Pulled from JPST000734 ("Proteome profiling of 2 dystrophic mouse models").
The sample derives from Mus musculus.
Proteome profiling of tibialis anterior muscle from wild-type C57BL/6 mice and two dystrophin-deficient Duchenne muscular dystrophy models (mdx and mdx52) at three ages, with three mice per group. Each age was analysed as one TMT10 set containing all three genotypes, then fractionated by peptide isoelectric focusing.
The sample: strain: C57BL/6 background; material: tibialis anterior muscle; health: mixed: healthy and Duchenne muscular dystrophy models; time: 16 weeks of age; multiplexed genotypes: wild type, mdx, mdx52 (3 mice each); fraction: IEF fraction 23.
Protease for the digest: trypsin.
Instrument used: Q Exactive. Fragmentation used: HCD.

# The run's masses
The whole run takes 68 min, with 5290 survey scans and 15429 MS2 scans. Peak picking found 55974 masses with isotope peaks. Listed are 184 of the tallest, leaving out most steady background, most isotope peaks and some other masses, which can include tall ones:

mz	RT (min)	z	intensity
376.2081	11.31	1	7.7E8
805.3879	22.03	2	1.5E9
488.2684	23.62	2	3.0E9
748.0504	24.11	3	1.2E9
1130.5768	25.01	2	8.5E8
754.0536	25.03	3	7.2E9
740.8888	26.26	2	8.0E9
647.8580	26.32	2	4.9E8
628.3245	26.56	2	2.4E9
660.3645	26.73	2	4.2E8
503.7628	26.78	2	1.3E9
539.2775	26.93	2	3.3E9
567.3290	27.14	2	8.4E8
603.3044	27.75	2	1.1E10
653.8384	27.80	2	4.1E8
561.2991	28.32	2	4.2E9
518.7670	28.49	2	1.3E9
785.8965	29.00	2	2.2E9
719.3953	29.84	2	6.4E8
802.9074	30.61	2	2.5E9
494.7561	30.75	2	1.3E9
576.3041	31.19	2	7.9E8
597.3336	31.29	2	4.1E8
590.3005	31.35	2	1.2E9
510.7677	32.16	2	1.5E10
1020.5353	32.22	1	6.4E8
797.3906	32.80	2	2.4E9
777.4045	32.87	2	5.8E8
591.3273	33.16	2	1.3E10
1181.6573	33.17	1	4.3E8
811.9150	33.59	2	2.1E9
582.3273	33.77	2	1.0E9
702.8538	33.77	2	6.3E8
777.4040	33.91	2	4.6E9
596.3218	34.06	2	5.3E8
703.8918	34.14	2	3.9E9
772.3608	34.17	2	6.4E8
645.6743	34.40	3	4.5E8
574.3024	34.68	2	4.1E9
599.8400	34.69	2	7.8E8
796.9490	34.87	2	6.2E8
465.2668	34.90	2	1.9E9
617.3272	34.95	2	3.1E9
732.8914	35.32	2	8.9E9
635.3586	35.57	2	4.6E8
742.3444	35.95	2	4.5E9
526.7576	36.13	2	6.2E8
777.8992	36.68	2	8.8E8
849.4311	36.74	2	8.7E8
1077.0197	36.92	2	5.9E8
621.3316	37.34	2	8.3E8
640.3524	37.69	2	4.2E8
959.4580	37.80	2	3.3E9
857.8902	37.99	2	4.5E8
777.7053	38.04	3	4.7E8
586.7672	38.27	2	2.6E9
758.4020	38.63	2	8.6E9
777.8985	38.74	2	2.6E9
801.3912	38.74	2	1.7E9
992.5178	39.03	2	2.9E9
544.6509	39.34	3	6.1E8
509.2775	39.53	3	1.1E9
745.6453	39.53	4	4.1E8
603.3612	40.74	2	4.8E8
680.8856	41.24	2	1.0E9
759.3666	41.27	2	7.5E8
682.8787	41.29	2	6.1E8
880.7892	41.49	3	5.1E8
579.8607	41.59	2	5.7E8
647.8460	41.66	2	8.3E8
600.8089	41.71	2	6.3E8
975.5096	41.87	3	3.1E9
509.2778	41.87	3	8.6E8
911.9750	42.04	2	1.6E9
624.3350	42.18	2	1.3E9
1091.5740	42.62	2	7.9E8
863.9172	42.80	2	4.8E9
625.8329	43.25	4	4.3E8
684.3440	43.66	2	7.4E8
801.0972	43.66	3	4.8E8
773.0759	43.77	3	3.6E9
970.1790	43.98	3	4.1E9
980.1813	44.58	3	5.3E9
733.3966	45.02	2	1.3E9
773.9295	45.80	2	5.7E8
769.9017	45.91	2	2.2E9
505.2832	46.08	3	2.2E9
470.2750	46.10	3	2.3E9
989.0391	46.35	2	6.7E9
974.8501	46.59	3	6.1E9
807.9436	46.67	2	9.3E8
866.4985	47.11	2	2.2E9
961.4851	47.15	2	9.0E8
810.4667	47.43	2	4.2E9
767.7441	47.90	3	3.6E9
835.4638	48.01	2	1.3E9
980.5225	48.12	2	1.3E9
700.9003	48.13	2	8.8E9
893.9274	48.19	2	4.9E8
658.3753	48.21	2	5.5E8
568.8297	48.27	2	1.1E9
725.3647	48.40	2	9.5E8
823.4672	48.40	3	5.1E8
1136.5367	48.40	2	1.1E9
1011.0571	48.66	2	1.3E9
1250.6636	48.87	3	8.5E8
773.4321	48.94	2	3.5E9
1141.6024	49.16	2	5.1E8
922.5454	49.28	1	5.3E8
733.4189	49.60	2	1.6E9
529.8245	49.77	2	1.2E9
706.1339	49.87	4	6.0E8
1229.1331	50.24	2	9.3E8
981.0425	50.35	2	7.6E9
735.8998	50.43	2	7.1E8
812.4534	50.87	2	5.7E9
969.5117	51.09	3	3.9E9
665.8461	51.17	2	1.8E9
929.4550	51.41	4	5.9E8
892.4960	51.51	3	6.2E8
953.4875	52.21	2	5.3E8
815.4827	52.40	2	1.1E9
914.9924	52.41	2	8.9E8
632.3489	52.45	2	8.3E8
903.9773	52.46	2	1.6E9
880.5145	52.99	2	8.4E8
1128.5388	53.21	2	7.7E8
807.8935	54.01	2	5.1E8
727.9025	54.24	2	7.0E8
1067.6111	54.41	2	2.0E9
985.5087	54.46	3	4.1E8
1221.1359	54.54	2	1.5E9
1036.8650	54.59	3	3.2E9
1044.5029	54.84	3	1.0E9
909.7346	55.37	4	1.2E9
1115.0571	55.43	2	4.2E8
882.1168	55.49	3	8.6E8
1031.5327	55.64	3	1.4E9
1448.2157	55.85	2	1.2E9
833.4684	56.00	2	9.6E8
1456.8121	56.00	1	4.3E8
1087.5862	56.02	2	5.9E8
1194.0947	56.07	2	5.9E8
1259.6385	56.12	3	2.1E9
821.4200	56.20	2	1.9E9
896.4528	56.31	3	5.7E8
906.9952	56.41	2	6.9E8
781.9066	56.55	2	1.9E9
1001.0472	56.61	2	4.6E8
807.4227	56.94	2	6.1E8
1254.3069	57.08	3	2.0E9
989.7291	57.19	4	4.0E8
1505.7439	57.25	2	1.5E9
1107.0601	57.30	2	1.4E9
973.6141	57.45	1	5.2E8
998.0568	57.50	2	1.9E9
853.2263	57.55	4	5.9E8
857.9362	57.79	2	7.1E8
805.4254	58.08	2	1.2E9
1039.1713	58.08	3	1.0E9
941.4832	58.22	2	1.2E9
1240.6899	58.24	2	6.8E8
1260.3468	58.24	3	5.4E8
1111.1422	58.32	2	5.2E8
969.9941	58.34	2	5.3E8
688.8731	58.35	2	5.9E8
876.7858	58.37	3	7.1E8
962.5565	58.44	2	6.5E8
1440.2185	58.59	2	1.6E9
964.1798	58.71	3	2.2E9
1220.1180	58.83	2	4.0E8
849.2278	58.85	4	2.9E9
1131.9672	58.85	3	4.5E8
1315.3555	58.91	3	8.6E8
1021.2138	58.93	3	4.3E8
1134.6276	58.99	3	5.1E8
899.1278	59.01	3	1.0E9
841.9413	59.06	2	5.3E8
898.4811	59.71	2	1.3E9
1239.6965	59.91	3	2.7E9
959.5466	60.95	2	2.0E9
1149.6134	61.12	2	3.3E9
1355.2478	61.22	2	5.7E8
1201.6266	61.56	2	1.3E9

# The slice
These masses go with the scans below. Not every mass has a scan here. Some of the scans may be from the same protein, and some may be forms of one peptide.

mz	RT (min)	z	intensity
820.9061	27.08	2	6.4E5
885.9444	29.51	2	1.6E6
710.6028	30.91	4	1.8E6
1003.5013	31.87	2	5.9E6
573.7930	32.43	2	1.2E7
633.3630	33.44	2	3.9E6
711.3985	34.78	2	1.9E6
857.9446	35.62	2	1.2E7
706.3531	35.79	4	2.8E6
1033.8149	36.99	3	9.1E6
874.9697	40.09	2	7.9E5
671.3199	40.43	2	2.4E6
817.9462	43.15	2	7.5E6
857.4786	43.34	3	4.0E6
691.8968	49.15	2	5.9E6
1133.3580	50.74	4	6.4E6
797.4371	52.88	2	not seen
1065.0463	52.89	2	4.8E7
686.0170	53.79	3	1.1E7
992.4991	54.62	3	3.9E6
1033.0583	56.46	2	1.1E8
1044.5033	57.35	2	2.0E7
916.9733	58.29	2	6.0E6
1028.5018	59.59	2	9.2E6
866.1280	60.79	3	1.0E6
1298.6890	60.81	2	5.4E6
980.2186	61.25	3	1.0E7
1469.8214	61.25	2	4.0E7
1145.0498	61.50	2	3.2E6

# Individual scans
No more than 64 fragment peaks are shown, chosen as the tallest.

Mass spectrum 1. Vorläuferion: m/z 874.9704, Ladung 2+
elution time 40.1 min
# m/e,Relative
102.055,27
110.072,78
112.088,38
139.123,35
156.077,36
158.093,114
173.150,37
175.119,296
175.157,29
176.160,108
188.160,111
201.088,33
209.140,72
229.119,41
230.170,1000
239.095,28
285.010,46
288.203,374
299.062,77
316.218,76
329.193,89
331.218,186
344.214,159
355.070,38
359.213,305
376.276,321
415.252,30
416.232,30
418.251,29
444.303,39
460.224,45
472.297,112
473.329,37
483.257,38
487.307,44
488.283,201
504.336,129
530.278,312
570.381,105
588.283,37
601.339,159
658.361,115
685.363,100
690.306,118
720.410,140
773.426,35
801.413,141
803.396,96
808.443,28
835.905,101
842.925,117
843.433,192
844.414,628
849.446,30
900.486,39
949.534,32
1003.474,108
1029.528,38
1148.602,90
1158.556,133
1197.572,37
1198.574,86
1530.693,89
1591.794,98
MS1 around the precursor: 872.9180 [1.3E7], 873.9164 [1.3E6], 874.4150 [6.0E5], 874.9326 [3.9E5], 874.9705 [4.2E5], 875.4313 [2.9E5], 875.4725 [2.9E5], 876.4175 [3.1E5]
Possible peptides:
1. [TMT6plex]-ELEGE[Methyl]VESEQK[TMT6plex] (prob. 90%)
Annotation: immonium E (102.06) | intact tag (230.17) | a1 (331.22) | b1 (359.21) | y1 (376.28) | a2 (444.30) | b2 (472.30) | y2-NH3 (487.31) | y2 (504.34) | b3 (601.34) | b4 (658.36) | y4 (720.41) | a5 (773.43) | b5 (801.41) | y5 (849.45) | b6 (900.49) | b7 (1029.53) | y8 (1148.60)

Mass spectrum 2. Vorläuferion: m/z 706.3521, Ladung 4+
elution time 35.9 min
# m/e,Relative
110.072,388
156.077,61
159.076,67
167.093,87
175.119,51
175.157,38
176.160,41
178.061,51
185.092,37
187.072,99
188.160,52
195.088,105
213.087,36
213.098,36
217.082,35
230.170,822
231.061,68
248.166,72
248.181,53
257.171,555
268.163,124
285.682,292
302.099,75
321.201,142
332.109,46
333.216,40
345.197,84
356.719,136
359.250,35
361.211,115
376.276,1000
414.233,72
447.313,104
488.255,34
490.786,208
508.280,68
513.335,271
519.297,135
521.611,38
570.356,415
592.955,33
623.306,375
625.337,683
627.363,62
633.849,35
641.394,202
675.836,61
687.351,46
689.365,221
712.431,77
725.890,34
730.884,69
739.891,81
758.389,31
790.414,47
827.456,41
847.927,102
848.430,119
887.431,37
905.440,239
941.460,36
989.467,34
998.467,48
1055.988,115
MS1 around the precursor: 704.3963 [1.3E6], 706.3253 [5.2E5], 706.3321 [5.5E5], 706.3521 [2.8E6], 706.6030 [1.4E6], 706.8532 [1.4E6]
Possible peptides:
1. [TMT6plex]-MFDK[TMT6plex]GPDQTTDDADDAAGHK[TMT6plex] (prob. 99%)
Annotation: immonium H (110.07) | int. DA-CO (159.08) | int. GH-CO (167.09) | int. PD-CO (185.09) | int. DA (187.07) | int. GH (195.09) | int. PD (213.09) | int. TD (217.08) | intact tag (230.17) | int. DD (231.06) | y2++ (257.17) | y3++ (285.68) | int. DDA (302.10) | y4++ (321.20) | int. TDD (332.11) | a1 (333.22) | y5++ (356.72) | y1-NH3 (359.25) | b1 (361.21) | y1 (376.28) | y6++ (414.23) | b4++ (490.79) | b2 (508.28) | y2 (513.34) | b5++ (519.30) | y3 (570.36) | b3 (623.31) | b7++ (625.34) | int. DK[TMT6plex]GP (627.36) | y4 (641.39) | b8++ (689.37) | y5 (712.43) | b9-H2O++ (730.88) | b9++ (739.89) | b10++ (790.41) | y6 (827.46) | b11++ (847.93) | b11++ M+1 (848.43) | b12++ (905.44) | b14-H2O++ (989.47) | b14++ (998.47) | b15++ (1055.99)

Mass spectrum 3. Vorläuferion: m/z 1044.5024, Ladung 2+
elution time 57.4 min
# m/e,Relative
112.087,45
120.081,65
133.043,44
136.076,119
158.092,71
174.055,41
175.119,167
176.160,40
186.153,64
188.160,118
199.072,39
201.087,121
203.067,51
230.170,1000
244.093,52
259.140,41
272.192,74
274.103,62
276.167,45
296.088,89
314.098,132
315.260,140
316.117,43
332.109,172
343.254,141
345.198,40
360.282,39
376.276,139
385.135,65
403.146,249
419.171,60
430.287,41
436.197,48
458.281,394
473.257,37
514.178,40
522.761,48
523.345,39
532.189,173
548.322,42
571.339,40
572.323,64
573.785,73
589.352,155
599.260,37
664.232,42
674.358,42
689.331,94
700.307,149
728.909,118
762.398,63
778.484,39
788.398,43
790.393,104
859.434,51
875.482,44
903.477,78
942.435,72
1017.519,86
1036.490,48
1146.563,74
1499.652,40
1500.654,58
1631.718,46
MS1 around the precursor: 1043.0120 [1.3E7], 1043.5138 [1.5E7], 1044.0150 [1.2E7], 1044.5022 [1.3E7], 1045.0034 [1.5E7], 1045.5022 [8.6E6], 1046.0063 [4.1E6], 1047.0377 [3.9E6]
Possible peptides:
1. [TMT6plex]-LDNW[Dioxidation]LNELETYC[Carbamidomethyl]TR (prob. 90%)
Annotation: immonium R-NH3 (112.09) | immonium C(cam) (133.04) | immonium Y (136.08) | y1-NH3 (158.09) | y1 (175.12) | intact tag (230.17) | y2-NH3 (259.14) | y2 (276.17) | a1 (315.26) | b1 (343.25) | y3-NH3 (419.17) | a2 (430.29) | y3 (436.20) | b2 (458.28) | b3 (572.32) | y4 (599.26) | y5 (700.31) | a4 (762.40) | b4 (790.39) | a5 (875.48) | b5 (903.48) | y7 (942.44) | b6 (1017.52) | b7 (1146.56) | y11-NH3 (1499.65) | y11-NH3 M+1 (1500.65)

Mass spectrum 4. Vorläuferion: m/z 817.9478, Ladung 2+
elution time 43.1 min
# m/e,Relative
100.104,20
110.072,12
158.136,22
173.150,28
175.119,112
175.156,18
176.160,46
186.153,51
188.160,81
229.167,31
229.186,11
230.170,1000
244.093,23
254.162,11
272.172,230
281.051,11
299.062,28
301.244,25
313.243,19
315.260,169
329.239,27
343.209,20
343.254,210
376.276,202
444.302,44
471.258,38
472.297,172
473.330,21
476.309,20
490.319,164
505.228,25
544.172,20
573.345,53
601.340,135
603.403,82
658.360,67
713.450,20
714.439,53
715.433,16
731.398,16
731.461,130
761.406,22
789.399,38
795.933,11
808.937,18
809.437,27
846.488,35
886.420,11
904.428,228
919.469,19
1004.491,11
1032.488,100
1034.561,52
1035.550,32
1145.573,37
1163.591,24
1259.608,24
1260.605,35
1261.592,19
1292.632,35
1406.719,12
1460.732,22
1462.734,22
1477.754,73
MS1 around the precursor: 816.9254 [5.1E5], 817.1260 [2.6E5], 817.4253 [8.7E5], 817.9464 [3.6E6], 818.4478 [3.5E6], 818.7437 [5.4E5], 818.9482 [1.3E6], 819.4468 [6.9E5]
Possible peptides:
1. [TMT6plex]-IEEGMDQINK[TMT6plex] (prob. 99%)
Annotation: intact tag (230.17) | int. DQ (244.09) | a1 (315.26) | b1 (343.25) | y1 (376.28) | a2 (444.30) | b2 (472.30) | y2 (490.32) | a3 (573.35) | b3 (601.34) | y3 (603.40) | b4 (658.36) | y4-H2O (713.45) | y4-NH3 (714.44) | y4 (731.46) | a5 (761.41) | b5 (789.40) | p-H2O++ (808.94) | p-NH3++ (809.44) | y5 (846.49) | b6-H2O (886.42) | b6 (904.43) | a7 (1004.49) | b7 (1032.49) | b8 (1145.57) | y8 (1163.59) | b9 (1259.61) | b9 M+1 (1260.61) | y9 (1292.63)

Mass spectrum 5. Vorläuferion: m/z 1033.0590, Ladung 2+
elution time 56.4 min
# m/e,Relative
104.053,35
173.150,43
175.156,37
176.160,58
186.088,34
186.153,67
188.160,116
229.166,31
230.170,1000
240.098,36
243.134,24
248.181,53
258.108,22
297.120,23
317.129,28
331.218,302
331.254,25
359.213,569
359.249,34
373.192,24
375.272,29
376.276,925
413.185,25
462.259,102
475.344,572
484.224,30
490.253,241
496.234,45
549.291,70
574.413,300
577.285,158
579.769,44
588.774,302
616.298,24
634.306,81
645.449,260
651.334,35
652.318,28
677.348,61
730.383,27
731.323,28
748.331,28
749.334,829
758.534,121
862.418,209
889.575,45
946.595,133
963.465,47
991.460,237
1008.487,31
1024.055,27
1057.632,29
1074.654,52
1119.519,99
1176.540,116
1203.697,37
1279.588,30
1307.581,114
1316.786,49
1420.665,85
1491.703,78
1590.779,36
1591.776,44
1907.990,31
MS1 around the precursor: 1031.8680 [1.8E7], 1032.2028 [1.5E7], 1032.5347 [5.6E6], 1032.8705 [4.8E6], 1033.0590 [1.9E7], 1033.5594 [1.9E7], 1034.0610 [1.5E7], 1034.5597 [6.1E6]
Possible peptides:
1. [TMT6plex]-EMSGDLEQGMLAVVK[TMT6plex] (prob. 99%)
Annotation: immonium M (104.05) | int. QG (186.09) | intact tag (230.17) | int. EQ-H2O (240.10) | int. LE (243.13) | int. EQ (258.11) | int. QGM (317.13) | a1 (331.22) | b1 (359.21) | y1-NH3 (359.25) | int. GMLA (373.19) | y1 (376.28) | a2 (462.26) | y2 (475.34) | b2 (490.25) | a3 (549.29) | y3 (574.41) | b3 (577.29) | b4-H2O (616.30) | b4 (634.31) | y4 (645.45) | b5-H2O (731.32) | b5 (749.33) | y5 (758.53) | b6 (862.42) | y6 (889.58) | y7 (946.60) | a7 (963.47) | b7 (991.46) | p-H2O++ (1024.06) | y8-NH3 (1057.63) | y8 (1074.65) | b8 (1119.52) | b9 (1176.54) | y9 (1203.70) | a10 (1279.59) | b10 (1307.58) | y10 (1316.79) | b11 (1420.67) | b12 (1491.70) | b13 (1590.78) | b13 M+1 (1591.78)

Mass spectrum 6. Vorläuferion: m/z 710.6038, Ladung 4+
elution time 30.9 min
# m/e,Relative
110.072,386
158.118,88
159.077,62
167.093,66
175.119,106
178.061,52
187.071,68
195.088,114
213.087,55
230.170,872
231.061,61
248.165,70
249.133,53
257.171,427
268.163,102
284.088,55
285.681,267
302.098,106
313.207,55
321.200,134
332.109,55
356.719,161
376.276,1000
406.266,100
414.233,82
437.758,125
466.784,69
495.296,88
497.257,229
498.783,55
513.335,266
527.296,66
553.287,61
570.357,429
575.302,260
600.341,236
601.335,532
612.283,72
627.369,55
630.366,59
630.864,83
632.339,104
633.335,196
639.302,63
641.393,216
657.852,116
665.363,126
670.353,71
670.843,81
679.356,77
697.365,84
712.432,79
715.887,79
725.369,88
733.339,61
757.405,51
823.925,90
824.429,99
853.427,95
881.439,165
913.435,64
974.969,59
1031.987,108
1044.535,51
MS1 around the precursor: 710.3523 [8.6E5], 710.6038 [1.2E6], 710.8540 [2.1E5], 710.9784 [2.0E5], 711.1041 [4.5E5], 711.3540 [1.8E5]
Possible peptides:
1. [TMT6plex]-M[Oxidation]FDK[TMT6plex]GPDQTTDDADDAAGHK[TMT6plex] as its M+1 isotope (prob. 99%)
Annotation: immonium H (110.07) | int. DA-CO (159.08) | int. GH-CO (167.09) | int. DA (187.07) | int. GH (195.09) | int. PD (213.09) | intact tag (230.17) | int. DD (231.06) | y2++ (257.17) | y3++ (285.68) | int. DDA (302.10) | y4++ (321.20) | int. TDD (332.11) | y5++ (356.72) | y1 (376.28) | y6++ (414.23) | b4++ (498.78) | y2 (513.34) | b5++ (527.30) | y3 (570.36) | b3-CH4SO (575.30) | int. DK[TMT6plex]GP (627.37) | b7++ (633.34) | b3 (639.30) | y4 (641.39) | b8++ (697.37) | y5 (712.43) | b12++ (913.44)

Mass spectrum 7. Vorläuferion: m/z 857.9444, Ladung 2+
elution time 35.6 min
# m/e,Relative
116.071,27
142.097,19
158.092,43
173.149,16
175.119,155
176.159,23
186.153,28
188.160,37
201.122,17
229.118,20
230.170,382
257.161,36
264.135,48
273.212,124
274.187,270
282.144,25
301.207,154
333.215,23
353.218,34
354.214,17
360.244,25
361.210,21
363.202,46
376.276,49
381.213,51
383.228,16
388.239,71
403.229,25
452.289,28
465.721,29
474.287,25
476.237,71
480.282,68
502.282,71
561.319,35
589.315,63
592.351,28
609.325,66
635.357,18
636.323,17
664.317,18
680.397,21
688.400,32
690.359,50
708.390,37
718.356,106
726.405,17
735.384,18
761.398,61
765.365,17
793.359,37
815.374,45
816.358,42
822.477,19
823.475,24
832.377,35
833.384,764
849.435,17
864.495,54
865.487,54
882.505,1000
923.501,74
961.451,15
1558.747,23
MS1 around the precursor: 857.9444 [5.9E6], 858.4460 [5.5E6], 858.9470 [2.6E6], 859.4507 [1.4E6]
Possible peptides:
1. [TMT6plex]-ASNSEDPPSVVEVR (prob. 99%)
Annotation: y1-NH3 (158.09) | y1 (175.12) | int. VE-CO (201.12) | int. VE (229.12) | intact tag (230.17) | y2-NH3 (257.16) | int. PPS-H2O (264.14) | a1 (273.21) | y2 (274.19) | int. PPS (282.14) | b1 (301.21) | a2 (360.24) | int. PPSV (381.21) | int. PSVV (383.23) | b2 (388.24) | y3 (403.23) | a3 (474.29) | int. PPSVV (480.28) | b3 (502.28) | a4 (561.32) | b4 (589.32) | int. PPSVVE (609.33) | y6 (688.40) | a5 (690.36) | b5 (718.36) | b6-H2O (815.37) | b6-NH3 (816.36) | b6 (833.38) | p-NH3++ (849.44) | y8-H2O (864.50) | y8 (882.51)
Another precursor seems to contribute: [TMT6plex]-MDSTEPAYSEK[TMT6plex] (2+), giving y1 (376.28) | b2 (476.24) | y3 (592.35) | b4 (664.32) | b5 (793.36) | y6 (923.50) | b7 (961.45)

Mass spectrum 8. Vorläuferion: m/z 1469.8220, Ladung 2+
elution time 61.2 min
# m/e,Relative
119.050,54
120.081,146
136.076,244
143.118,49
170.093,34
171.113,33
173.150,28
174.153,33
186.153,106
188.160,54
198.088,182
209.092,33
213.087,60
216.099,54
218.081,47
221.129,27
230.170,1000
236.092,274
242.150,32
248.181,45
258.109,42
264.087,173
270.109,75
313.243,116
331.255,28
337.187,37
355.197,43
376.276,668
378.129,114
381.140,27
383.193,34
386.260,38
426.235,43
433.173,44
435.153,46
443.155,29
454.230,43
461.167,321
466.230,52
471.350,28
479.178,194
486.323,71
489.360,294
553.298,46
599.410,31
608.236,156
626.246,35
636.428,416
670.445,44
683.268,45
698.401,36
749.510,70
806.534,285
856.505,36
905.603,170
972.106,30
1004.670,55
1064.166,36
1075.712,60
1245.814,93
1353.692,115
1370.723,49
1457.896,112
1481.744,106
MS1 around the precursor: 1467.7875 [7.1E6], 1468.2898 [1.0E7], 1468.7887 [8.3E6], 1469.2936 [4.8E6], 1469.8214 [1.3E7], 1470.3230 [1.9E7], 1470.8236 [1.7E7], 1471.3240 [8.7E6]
Possible peptides:
1. [TMT6plex]-YNTFGEALK[Succinyl]QPDGIAVVGIFLK[TMT6plex] (prob. 90%)
Annotation: immonium F (120.08) | immonium Y (136.08) | intact tag (230.17) | int. GIA (242.15) | int. GEA (258.11) | int. PDG (270.11) | y1 (376.28) | int. PDGI (383.19) | int. K[Succinyl]QP (454.23) | y2-H2O (471.35) | y2 (489.36) | int. PDGIAV (553.30) | y3 (636.43) | y4 (749.51) | y5 (806.53) | y6 (905.60) | y7 (1004.67) | y8 (1075.71) | y10 (1245.81) | b9 (1353.69) | y12 (1457.90) | b10 (1481.74)

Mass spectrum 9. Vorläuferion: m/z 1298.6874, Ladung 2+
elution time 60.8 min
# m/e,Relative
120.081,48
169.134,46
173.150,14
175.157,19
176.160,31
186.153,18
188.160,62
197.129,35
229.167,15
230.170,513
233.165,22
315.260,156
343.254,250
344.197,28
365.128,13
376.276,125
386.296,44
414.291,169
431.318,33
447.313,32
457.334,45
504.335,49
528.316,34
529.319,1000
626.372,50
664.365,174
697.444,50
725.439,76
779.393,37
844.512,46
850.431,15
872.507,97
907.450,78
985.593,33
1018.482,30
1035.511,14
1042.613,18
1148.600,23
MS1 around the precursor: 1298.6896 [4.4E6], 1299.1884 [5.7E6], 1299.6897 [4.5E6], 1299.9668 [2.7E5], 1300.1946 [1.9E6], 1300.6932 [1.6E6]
Possible peptides:
1. [TMT6plex]-LADPVFIGFC[Carbamidomethyl]VLQGADC[Carbamidomethyl]GAK[TMT6plex] (prob. 99%)
Annotation: immonium F (120.08) | int. PV-CO (169.13) | int. PV (197.13) | intact tag (230.17) | a1 (315.26) | b1 (343.25) | int. PVF (344.20) | int. GFC[Carbamidomethyl] (365.13) | y1 (376.28) | a2 (386.30) | b2 (414.29) | y2 (447.31) | y3 (504.34) | b3 (529.32) | b4 (626.37) | y4 (664.37) | a5 (697.44) | b5 (725.44) | y5 (779.39) | a6 (844.51) | y6 (850.43) | b6 (872.51) | y7 (907.45) | b7 (985.59) | y8-NH3 (1018.48) | y8 (1035.51) | b8 (1042.61) | y9 (1148.60)

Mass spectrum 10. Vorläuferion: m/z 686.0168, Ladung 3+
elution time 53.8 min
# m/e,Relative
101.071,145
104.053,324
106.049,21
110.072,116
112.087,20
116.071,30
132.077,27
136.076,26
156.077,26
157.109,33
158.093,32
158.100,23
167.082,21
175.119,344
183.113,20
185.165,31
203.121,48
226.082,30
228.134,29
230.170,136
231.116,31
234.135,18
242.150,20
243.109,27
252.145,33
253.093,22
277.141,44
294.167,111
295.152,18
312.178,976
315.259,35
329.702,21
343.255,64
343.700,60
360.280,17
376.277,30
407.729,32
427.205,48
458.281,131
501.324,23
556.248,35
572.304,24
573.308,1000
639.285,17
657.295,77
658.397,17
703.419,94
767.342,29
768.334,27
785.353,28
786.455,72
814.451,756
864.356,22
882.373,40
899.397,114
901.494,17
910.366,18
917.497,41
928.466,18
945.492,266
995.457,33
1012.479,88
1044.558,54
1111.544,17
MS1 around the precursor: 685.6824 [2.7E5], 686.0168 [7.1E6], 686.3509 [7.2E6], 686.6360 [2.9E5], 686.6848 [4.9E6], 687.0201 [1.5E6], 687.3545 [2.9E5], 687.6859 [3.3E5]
Possible peptides:
1. [TMT6plex]-IDDLQMVLNQTEDHR (prob. 99%)
Annotation: immonium Q (101.07) | immonium M (104.05) | immonium H (110.07) | immonium R-NH3 (112.09) | y1-H2O (157.11) | y1-NH3 (158.09) | y1 (175.12) | int. MV-CO (203.12) | int. LN (228.13) | intact tag (230.17) | int. MV (231.12) | int. LQ (242.15) | int. NQ (243.11) | int. DH (253.09) | y2-H2O (294.17) | y2-NH3 (295.15) | y2 (312.18) | a1 (315.26) | b1 (343.26) | y3 (427.21) | b2 (458.28) | y4 (556.25) | b3 (573.31) | y5-H2O (639.29) | y5 (657.30) | y6-H2O (767.34) | y6-NH3 (768.33) | y6 (785.35) | a5 (786.46) | b5 (814.45) | y7-NH3 (882.37) | y7 (899.40) | a6 (917.50) | b6-NH3 (928.47) | b6 (945.49) | y8-NH3 (995.46) | y8 (1012.48) | b7 (1044.56) | y9 (1111.54)

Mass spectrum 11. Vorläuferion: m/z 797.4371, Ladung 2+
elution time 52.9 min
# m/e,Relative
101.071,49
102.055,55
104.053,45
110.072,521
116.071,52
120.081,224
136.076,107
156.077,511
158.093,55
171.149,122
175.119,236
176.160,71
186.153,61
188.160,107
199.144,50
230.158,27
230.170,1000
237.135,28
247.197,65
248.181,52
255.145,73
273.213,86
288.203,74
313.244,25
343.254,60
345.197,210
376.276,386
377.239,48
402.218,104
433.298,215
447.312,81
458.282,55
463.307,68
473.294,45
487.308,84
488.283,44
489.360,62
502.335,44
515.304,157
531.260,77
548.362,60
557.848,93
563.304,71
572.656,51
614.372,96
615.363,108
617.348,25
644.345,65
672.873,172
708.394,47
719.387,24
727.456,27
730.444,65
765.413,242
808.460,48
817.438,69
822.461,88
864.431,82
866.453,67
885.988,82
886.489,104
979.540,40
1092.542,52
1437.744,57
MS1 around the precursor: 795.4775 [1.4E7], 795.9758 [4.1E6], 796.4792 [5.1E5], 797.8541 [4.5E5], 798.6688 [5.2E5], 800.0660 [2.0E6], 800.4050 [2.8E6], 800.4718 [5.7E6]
Possible peptides:
1. [TMT6plex]-FGEVSDVEIITR (prob. 90%)
Annotation: immonium E (102.06) | immonium F (120.08) | y1-NH3 (158.09) | y1 (175.12) | intact tag (230.17) | b1 (377.24) | y4 (502.34) | b3 (563.30) | y6 (730.44) | b6 (864.43) | b8 (1092.54)

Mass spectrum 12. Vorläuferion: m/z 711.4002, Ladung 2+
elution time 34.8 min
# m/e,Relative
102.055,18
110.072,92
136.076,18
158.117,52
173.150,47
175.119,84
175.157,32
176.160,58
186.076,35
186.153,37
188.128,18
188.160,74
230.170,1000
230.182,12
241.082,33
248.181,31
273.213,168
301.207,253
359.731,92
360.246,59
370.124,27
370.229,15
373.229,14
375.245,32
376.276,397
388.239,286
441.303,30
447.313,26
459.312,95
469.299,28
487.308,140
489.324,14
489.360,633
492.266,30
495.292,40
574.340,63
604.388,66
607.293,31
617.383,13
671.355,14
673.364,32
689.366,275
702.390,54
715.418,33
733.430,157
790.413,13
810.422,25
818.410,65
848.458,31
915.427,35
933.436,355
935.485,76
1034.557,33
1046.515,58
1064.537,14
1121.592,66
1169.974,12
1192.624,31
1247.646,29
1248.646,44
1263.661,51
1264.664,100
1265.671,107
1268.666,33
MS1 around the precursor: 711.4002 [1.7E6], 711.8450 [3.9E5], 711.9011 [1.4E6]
Possible peptides:
1. [TMT6plex]-ASVSDEDLK[TMT6plex] (prob. 99%)
Annotation: immonium E (102.06) | intact tag (230.17) | a1 (273.21) | b1 (301.21) | a2 (360.25) | b2-H2O (370.23) | y1 (376.28) | b2 (388.24) | a3 (459.31) | b3-H2O (469.30) | b3 (487.31) | y2 (489.36) | b4 (574.34) | y3 (604.39) | b5-H2O (671.36) | b5 (689.37) | p-H2O++ (702.39) | y4-H2O (715.42) | y4 (733.43) | a6 (790.41) | b6 (818.41) | y5 (848.46) | b7-H2O (915.43) | b7 (933.44) | y6 (935.49) | y7 (1034.56) | b8 (1046.52) | y8 (1121.59)

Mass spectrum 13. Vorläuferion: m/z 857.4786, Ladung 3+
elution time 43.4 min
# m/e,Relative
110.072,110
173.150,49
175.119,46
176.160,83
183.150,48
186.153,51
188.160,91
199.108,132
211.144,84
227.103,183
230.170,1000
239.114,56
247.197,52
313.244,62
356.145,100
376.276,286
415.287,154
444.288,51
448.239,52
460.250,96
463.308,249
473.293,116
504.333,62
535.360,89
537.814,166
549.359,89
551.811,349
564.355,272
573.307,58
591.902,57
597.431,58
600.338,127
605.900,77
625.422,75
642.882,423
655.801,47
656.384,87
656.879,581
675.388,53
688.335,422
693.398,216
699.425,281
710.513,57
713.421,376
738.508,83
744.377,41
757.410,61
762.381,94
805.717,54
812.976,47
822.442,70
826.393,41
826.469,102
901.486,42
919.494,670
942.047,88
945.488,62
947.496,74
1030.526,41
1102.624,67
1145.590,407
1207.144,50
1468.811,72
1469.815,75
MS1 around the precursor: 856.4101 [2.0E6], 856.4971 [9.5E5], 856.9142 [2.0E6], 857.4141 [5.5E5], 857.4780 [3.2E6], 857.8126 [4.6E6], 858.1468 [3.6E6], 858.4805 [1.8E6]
Possible peptides:
1. [TMT6plex]-DK[Succinyl]DGK[TMT6plex]PLLPEPEETSK[TMT6plex] (prob. 85%)
Annotation: int. PL-CO (183.15) | int. PE-CO (199.11) | int. PL (211.14) | int. PE (227.10) | intact tag (230.17) | int. EPE (356.15) | y1 (376.28) | int. GK[TMT6plex] (415.29) | y6++ (460.25) | y2 (463.31) | b5++ (551.81) | y3 (564.36) | b2 (573.31) | b6++ (600.34) | int. GK[TMT6plex]PL (625.42) | b7++ (656.88) | y4-H2O (675.39) | b3 (688.34) | y4 (693.40) | b8++ (713.42) | y5 (822.44) | b10++ (826.47) | y6-H2O (901.49) | y6 (919.49) | y13++ (942.05) | y7-H2O (1030.53) | b5 (1102.62) | y8 (1145.59) | y11 (1468.81) | y11 M+1 (1469.82)

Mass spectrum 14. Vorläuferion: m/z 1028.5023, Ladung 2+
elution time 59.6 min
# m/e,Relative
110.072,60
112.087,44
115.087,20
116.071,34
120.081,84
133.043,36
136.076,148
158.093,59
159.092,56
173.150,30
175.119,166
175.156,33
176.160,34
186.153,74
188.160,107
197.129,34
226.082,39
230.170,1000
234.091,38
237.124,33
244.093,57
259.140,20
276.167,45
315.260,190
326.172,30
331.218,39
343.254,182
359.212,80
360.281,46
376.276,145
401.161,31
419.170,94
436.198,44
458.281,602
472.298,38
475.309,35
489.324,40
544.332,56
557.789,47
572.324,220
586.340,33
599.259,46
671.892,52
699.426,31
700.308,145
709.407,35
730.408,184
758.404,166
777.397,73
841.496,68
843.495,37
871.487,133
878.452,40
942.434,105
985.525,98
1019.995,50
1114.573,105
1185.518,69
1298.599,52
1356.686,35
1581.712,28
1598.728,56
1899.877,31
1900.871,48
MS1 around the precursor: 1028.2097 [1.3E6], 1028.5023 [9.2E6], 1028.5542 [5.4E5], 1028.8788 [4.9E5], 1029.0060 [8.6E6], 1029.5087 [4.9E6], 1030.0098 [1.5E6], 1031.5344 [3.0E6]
Relative to scan 3, the neutral mass is about 32.00 Da lighter. Recurring here: scan 3's b2, b3, y1, y2, y3, y4, y5 and y7. Shifted by that mass: scan 3's b4 to 758.40, b5 to 871.49, b6 to 985.53, b7 to 1114.57.
Possible peptides:
1. [TMT6plex]-LDNWLNELETYC[Carbamidomethyl]TR (prob. 99%)
Annotation: immonium R-NH3 (112.09) | immonium C(cam) (133.04) | immonium Y (136.08) | y1-NH3 (158.09) | immonium W (159.09) | y1 (175.12) | int. NE-H2O (226.08) | intact tag (230.17) | int. NE (244.09) | y2-NH3 (259.14) | y2 (276.17) | a1 (315.26) | b1 (343.25) | y3-NH3 (419.17) | y3 (436.20) | b2 (458.28) | a3 (544.33) | b3 (572.32) | y4 (599.26) | y5 (700.31) | a4 (730.41) | b4 (758.40) | a5 (843.50) | b5 (871.49) | y7 (942.43) | b6 (985.53) | p-NH3++ (1020.00) | b7 (1114.57) | y9 (1185.52) | y10 (1298.60) | y12-NH3 (1581.71) | y12 (1598.73)

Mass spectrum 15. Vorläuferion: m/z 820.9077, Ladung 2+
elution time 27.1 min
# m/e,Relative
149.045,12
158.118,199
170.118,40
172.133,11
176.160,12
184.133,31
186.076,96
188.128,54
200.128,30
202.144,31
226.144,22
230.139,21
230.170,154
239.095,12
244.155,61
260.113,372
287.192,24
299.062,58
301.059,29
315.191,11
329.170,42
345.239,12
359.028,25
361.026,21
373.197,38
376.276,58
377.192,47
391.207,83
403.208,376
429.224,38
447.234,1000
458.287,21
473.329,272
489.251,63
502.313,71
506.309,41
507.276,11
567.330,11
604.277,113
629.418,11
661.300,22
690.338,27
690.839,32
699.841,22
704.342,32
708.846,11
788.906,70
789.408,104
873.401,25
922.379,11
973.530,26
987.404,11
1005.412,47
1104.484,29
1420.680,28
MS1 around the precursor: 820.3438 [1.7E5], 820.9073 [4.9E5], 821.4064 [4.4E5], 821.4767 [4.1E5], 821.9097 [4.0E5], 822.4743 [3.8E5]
Possible peptides:
1. [TMT6plex]-GSDDGC[Carbamidomethyl]TM[Oxidation]VPK[TMT6plex] (prob. 90%)
Annotation: intact tag (230.17) | b1 (287.19) | y1 (376.28) | y2 (473.33) | b3 (489.25) | b4 (604.28) | b5 (661.30) | p-CH4SO++ (788.91) | p-CH4SO++ M+1 (789.41) | b7 (922.38) | y7-CH4SO (973.53) | b8-CH4SO (1005.41) | b9-CH4SO (1104.48)

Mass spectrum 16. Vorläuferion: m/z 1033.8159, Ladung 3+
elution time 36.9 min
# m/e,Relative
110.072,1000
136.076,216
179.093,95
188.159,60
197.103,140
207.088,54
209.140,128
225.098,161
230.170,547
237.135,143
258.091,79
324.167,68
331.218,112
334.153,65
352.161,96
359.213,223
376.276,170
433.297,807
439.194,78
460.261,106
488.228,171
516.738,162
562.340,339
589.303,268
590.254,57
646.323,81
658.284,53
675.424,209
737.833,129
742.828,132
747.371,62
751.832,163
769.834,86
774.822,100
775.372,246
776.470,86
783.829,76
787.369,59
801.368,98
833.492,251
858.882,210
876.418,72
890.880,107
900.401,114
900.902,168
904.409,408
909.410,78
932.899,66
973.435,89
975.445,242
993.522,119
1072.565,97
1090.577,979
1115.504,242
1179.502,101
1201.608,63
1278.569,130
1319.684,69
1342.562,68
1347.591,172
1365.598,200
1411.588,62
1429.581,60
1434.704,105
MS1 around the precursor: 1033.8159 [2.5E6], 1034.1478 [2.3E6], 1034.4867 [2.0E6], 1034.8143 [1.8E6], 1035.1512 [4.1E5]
Possible peptides:
1. [TMT6plex]-ETEGEEAGM[Oxidation]YSHVDTQPC[Carbamidomethyl]GTLEGK[TMT6plex] (prob. 99%)
Annotation: immonium H (110.07) | immonium Y (136.08) | int. SH-CO (197.10) | int. SH-H2O (207.09) | int. HV-CO (209.14) | int. SH (225.10) | intact tag (230.17) | int. HV (237.14) | int. PC[Carbamidomethyl] (258.09) | int. SHV (324.17) | a1 (331.22) | int. HVD (352.16) | b1 (359.21) | y1 (376.28) | y2 (433.30) | int. SHVD (439.19) | b2 (460.26) | y3 (562.34) | b3 (589.30) | b4 (646.32) | int. PC[Carbamidomethyl]GTLE (658.28) | y4 (675.42) | a5 (747.37) | b12-H2O++ (774.82) | b5 (775.37) | y5 (776.47) | b12++ (783.83) | y6 (833.49) | a6 (876.42) | b14++ (890.88) | b6 (904.41) | b7 (975.45) | y7 (993.52) | y8-H2O (1072.57) | y8 (1090.58) | b9-CH4SO (1115.50) | b9 (1179.50) | y9-NH3 (1201.61) | b10-CH4SO (1278.57) | y10 (1319.68) | b10 (1342.56) | b11-CH4SO (1365.60) | b11-H2O (1411.59) | y11 (1434.70)

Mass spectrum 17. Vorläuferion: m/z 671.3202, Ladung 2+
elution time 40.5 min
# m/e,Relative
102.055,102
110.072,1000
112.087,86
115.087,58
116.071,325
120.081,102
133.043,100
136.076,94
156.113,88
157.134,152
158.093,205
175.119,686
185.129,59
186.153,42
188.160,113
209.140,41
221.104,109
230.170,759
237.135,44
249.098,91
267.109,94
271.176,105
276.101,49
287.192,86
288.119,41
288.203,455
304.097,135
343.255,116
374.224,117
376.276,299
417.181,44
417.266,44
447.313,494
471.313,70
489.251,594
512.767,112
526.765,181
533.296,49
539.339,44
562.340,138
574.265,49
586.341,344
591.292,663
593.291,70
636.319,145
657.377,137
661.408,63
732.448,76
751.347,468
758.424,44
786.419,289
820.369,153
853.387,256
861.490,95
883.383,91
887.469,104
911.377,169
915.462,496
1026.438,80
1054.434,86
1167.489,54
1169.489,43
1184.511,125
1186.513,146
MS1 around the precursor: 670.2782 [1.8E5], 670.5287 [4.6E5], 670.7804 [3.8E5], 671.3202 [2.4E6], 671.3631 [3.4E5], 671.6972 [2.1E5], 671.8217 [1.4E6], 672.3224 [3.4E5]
Possible peptides:
1. [TMT6plex]-GSDFDC[Carbamidomethyl]E[Methyl]LR (prob. 90%)
Annotation: immonium R-NH3 (112.09) | immonium F (120.08) | immonium C(cam) (133.04) | y1-NH3 (158.09) | y1 (175.12) | intact tag (230.17) | y2-NH3 (271.18) | b1 (287.19) | y2 (288.20) | b2 (374.22) | int. C[Carbamidomethyl]E[Methyl]L (417.18) | b3 (489.25) | y4-NH3 (574.27) | y4 (591.29) | b4 (636.32) | b5 (751.35) | y6 (853.39) | a6 (883.38) | b6 (911.38) | a7 (1026.44) | b7 (1054.43)

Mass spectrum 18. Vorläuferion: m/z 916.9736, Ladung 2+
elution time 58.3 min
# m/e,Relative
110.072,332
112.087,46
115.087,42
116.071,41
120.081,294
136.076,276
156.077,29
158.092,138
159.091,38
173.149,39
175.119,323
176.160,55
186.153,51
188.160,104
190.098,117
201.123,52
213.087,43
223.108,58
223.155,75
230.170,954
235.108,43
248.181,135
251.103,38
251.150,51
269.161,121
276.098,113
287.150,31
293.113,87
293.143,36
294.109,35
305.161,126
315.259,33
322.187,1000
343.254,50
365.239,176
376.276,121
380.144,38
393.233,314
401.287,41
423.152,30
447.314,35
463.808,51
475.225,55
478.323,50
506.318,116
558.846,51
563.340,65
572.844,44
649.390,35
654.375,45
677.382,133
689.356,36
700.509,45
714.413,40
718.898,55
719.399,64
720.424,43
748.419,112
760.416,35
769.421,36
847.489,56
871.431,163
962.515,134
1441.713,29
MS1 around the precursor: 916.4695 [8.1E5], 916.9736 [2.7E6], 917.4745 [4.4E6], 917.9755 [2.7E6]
Possible peptides:
1. [TMT6plex]-YLGNAVDLSSFDFR (prob. 99%)
Annotation: immonium R-NH3 (112.09) | immonium F (120.08) | immonium Y (136.08) | y1-NH3 (158.09) | y1 (175.12) | int. LS (201.12) | intact tag (230.17) | int. SF (235.11) | y2-NH3 (305.16) | y2 (322.19) | a1 (365.24) | b1 (393.23) | a2 (478.32) | b2 (506.32) | b3 (563.34) | a4 (649.39) | b4 (677.38) | a5 (720.42) | b5 (748.42) | b6 (847.49) | y7 (871.43) | b7 (962.52)

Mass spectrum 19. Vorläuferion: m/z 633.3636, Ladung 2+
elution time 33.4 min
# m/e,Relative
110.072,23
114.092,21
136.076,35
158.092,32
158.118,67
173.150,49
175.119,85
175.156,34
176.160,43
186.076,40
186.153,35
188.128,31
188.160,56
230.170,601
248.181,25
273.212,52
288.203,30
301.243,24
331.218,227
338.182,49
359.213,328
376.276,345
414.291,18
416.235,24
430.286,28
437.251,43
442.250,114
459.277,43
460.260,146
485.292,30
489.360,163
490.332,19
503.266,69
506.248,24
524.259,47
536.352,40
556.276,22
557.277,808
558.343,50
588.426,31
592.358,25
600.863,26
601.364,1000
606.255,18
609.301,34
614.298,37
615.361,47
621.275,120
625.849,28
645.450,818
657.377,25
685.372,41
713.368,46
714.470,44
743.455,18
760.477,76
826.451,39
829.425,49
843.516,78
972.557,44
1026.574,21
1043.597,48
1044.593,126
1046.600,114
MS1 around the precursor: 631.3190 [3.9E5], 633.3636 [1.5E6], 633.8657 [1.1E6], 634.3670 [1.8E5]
Possible peptides:
1. [TMT6plex]-M[Oxidation]EDGVLK[TMT6plex] (prob. 95%)
Annotation: intact tag (230.17) | y1 (376.28) | b2-CH4SO (442.25) | y2 (489.36) | b2 (506.25) | b3-CH4SO (557.28) | y3 (588.43) | p-CH4SO++ (601.36) | b4-CH4SO (614.30) | b3 (621.28) | y4 (645.45) | b5-CH4SO (713.37) | y5-NH3 (743.46) | y5 (760.48) | b6-CH4SO (826.45)

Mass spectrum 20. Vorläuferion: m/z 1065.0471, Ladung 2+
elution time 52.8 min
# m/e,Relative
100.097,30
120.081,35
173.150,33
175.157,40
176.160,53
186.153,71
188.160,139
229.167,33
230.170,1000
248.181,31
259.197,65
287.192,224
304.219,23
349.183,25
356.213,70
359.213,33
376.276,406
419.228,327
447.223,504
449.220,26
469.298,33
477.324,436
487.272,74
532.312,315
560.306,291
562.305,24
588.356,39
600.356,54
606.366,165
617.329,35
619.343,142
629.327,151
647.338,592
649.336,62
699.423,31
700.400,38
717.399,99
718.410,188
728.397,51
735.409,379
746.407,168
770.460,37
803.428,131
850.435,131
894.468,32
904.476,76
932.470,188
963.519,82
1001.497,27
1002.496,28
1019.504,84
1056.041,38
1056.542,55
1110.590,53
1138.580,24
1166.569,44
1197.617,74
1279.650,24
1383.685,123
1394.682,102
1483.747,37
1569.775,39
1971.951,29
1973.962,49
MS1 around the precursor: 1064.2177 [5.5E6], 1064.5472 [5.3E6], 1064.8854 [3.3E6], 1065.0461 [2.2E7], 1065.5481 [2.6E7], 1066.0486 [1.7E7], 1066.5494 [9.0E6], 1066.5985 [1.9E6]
Possible peptides:
1. [TMT6plex]-GC[Carbamidomethyl]LSVGESFLDEETK[TMT6plex] (prob. 99%)
Annotation: immonium F (120.08) | intact tag (230.17) | a1 (259.20) | b1 (287.19) | y1 (376.28) | a2 (419.23) | b2 (447.22) | y2 (477.32) | a3 (532.31) | b3 (560.31) | y3-H2O (588.36) | y3 (606.37) | a4 (619.34) | b4-H2O (629.33) | b4 (647.34) | y4-H2O (717.40) | a5 (718.41) | b5-H2O (728.40) | y4 (735.41) | b5 (746.41) | b6 (803.43) | y5 (850.44) | a7 (904.48) | b7 (932.47) | y6 (963.52) | b8-H2O (1001.50) | b8-H2O M+1 (1002.50) | b8 (1019.50) | p-H2O++ (1056.04) | p-NH3++ (1056.54) | y7 (1110.59) | a9 (1138.58) | b9 (1166.57) | y8 (1197.62) | b10 (1279.65) | y10 (1383.69) | b11 (1394.68) | y12 (1569.78)

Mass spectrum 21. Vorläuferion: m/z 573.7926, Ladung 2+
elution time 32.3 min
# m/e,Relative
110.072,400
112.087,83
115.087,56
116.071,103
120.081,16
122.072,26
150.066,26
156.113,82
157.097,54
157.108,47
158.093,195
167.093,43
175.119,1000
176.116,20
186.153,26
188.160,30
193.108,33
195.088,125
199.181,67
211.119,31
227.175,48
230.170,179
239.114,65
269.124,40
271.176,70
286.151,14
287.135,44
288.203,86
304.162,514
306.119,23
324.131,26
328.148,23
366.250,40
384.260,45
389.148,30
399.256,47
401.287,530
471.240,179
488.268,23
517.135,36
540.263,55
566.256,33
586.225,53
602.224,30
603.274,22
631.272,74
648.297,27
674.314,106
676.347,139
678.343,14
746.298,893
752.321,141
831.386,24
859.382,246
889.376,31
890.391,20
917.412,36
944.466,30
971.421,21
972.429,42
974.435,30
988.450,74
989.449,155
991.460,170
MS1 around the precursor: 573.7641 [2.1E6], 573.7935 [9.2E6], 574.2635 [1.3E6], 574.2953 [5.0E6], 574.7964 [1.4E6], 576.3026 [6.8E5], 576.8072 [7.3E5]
Possible peptides:
1. [TMT6plex]-SFEDLLR and a potassium ion in place of a proton (+37.956 Da), position not fixed by the fragments (prob. 90%)
Annotation: immonium R-NH3 (112.09) | immonium F (120.08) | y1-H2O (157.11) | y1-NH3 (158.09) | y1 (175.12) | int. LL-CO (199.18) | int. LL (227.18) | intact tag (230.17) | y2-NH3 (271.18) | y2 (288.20) | y3-NH3 (384.26) | y3 (401.29) | a3 (603.27) | b3 (631.27) | b4 (746.30) | a5 (831.39) | b5 (859.38)

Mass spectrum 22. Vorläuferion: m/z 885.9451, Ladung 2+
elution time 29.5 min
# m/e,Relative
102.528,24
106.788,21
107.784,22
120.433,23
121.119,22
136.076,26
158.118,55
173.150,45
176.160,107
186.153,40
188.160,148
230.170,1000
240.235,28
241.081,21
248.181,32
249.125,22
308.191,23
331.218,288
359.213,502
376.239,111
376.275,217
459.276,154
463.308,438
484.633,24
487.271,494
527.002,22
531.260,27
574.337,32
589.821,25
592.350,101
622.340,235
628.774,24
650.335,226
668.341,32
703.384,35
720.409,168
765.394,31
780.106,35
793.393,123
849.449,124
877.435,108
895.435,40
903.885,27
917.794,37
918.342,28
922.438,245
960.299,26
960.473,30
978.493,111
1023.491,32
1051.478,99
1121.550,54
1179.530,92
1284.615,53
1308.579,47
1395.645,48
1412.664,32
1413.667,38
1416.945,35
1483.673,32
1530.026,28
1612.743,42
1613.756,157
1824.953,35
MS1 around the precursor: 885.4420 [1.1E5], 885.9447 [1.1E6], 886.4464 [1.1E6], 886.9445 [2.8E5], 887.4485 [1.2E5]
Possible peptides:
1. [TMT6plex]-EQYE[Methyl]EEQESK[TMT6plex] (prob. 90%)
Annotation: immonium Y (136.08) | intact tag (230.17) | a1 (331.22) | b1 (359.21) | y1 (376.28) | a2 (459.28) | y2 (463.31) | b2 (487.27) | y3-H2O (574.34) | y3 (592.35) | a3 (622.34) | b3 (650.34) | y4-NH3 (703.38) | y4 (720.41) | a4 (765.39) | b4 (793.39) | y5 (849.45) | p-NH3++ (877.44) | b5 (922.44) | y6 (978.49) | b6 (1051.48) | y7 (1121.55) | b7 (1179.53) | y8 (1284.62) | b8 (1308.58) | y9-NH3 (1395.65) | y9 (1412.66) | y9 M+1 (1413.67)

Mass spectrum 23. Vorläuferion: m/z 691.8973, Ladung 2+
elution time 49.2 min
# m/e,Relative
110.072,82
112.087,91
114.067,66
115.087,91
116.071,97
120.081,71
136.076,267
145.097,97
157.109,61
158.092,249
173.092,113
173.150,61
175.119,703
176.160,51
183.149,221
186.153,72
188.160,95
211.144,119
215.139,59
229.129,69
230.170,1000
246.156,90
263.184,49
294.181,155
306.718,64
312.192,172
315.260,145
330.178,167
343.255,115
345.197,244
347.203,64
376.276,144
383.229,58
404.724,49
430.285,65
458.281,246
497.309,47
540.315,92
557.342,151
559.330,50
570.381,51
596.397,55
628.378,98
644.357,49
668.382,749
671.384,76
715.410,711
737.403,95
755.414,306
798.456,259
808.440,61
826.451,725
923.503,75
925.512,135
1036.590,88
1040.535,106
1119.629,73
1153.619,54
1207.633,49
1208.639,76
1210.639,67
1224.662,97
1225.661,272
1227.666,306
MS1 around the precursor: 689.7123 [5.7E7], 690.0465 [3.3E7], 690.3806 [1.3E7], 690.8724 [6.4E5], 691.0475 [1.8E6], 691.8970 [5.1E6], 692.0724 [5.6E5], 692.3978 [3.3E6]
Possible peptides:
1. [TMT6plex]-LDID[Dehydrated]SAPITAR (prob. 90%)
Annotation: immonium R-NH3 (112.09) | int. TA-CO (145.10) | y1-H2O (157.11) | y1-NH3 (158.09) | int. TA (173.09) | y1 (175.12) | int. PI-CO (183.15) | int. PI (211.14) | int. IT (215.14) | y2-NH3 (229.13) | intact tag (230.17) | y2 (246.16) | int. PIT-H2O (294.18) | int. PIT (312.19) | a1 (315.26) | y3-NH3 (330.18) | b1 (343.26) | y3 (347.20) | int. APIT (383.23) | a2 (430.29) | b2 (458.28) | y5-NH3 (540.32) | y5 (557.34) | y6 (628.38) | b4 (668.38) | y7 (715.41) | b5-H2O (737.40) | b5 (755.41) | a6 (798.46) | b6-H2O (808.44) | b6 (826.45) | b7 (923.50) | y9 (925.51) | b8 (1036.59) | y10 (1040.54) | b9-H2O (1119.63)

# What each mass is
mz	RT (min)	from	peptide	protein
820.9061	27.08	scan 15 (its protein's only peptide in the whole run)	[TMT6plex]-GSDDGC[Carbamidomethyl]TM[Oxidation]VPK[TMT6plex]	Smpd2 (rests on one peptide)
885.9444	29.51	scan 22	[TMT6plex]-EQYE[Methyl]EEQESK[TMT6plex]	Myh2
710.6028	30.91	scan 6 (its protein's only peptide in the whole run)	[TMT6plex]-M[Oxidation]FDK[TMT6plex]GPDQTTDDADDAAGHK[TMT6plex] as its M+1 isotope	Rptor (rests on one peptide)
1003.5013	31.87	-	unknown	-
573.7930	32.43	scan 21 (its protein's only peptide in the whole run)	[TMT6plex]-SFEDLLR, carrying a potassium ion in place of a proton (+37.956 Da) at an undetermined site	Pde4dip (rests on one peptide)
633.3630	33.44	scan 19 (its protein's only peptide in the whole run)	[TMT6plex]-M[Oxidation]EDGVLK[TMT6plex]	Plek2 (rests on one peptide)
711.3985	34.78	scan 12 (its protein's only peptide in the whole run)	[TMT6plex]-ASVSDEDLK[TMT6plex]	Chchd3 (rests on one peptide)
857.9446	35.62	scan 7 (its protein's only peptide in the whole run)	[TMT6plex]-ASNSEDPPSVVEVR	Dpp7 (rests on one peptide)
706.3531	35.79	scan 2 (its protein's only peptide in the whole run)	[TMT6plex]-MFDK[TMT6plex]GPDQTTDDADDAAGHK[TMT6plex]	Rptor (rests on one peptide)
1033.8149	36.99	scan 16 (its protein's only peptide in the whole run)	[TMT6plex]-ETEGEEAGM[Oxidation]YSHVDTQPC[Carbamidomethyl]GTLEGK[TMT6plex]	Kcna7 (rests on one peptide)
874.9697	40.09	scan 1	[TMT6plex]-ELEGE[Methyl]VESEQK[TMT6plex]	Myh2
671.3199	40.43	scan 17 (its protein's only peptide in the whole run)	[TMT6plex]-GSDFDC[Carbamidomethyl]E[Methyl]LR	Hnrnpk (rests on one peptide)
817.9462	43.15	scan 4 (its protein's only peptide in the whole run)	[TMT6plex]-IEEGMDQINK[TMT6plex]	Snap23 (or a close relative) (rests on one peptide)
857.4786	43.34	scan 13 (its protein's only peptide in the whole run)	[TMT6plex]-DK[Succinyl]DGK[TMT6plex]PLLPEPEETSK[TMT6plex]	Cast (rests on one peptide)
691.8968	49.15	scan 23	[TMT6plex]-LDID[Dehydrated]SAPITAR	Pkm
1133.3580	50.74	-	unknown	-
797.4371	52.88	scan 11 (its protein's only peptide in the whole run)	[TMT6plex]-FGEVSDVEIITR	Nol8 (rests on one peptide)
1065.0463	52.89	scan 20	[TMT6plex]-GC[Carbamidomethyl]LSVGESFLDEETK[TMT6plex]	Ttn
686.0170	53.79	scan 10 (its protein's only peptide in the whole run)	[TMT6plex]-IDDLQMVLNQTEDHR	Atp6v0a1 (rests on one peptide)
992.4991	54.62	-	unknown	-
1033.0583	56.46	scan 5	[TMT6plex]-EMSGDLEQGMLAVVK[TMT6plex]	Anxa11
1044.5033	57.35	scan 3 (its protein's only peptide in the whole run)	[TMT6plex]-LDNW[Dioxidation]LNELETYC[Carbamidomethyl]TR	Rab18 (rests on one peptide)
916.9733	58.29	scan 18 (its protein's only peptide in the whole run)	[TMT6plex]-YLGNAVDLSSFDFR	Mbd2 (rests on one peptide)
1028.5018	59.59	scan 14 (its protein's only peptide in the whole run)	[TMT6plex]-LDNWLNELETYC[Carbamidomethyl]TR	Rab18 (rests on one peptide)
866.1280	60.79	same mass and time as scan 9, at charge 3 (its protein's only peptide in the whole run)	[TMT6plex]-LADPVFIGFC[Carbamidomethyl]VLQGADC[Carbamidomethyl]GAK[TMT6plex]	Uap1l1 (rests on one peptide)
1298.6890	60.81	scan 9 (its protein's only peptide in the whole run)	[TMT6plex]-LADPVFIGFC[Carbamidomethyl]VLQGADC[Carbamidomethyl]GAK[TMT6plex]	Uap1l1 (rests on one peptide)
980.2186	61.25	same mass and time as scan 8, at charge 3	[TMT6plex]-YNTFGEALK[Succinyl]QPDGIAVVGIFLK[TMT6plex]	Ca3
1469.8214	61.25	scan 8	[TMT6plex]-YNTFGEALK[Succinyl]QPDGIAVVGIFLK[TMT6plex]	Ca3
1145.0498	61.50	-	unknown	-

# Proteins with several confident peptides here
- Scans 1 and 22: 2 peptides of Myosin-2 (Myh2, G3UW82). These scans cover residues 1352-1361 and 1828-1838 of its 1942 residues.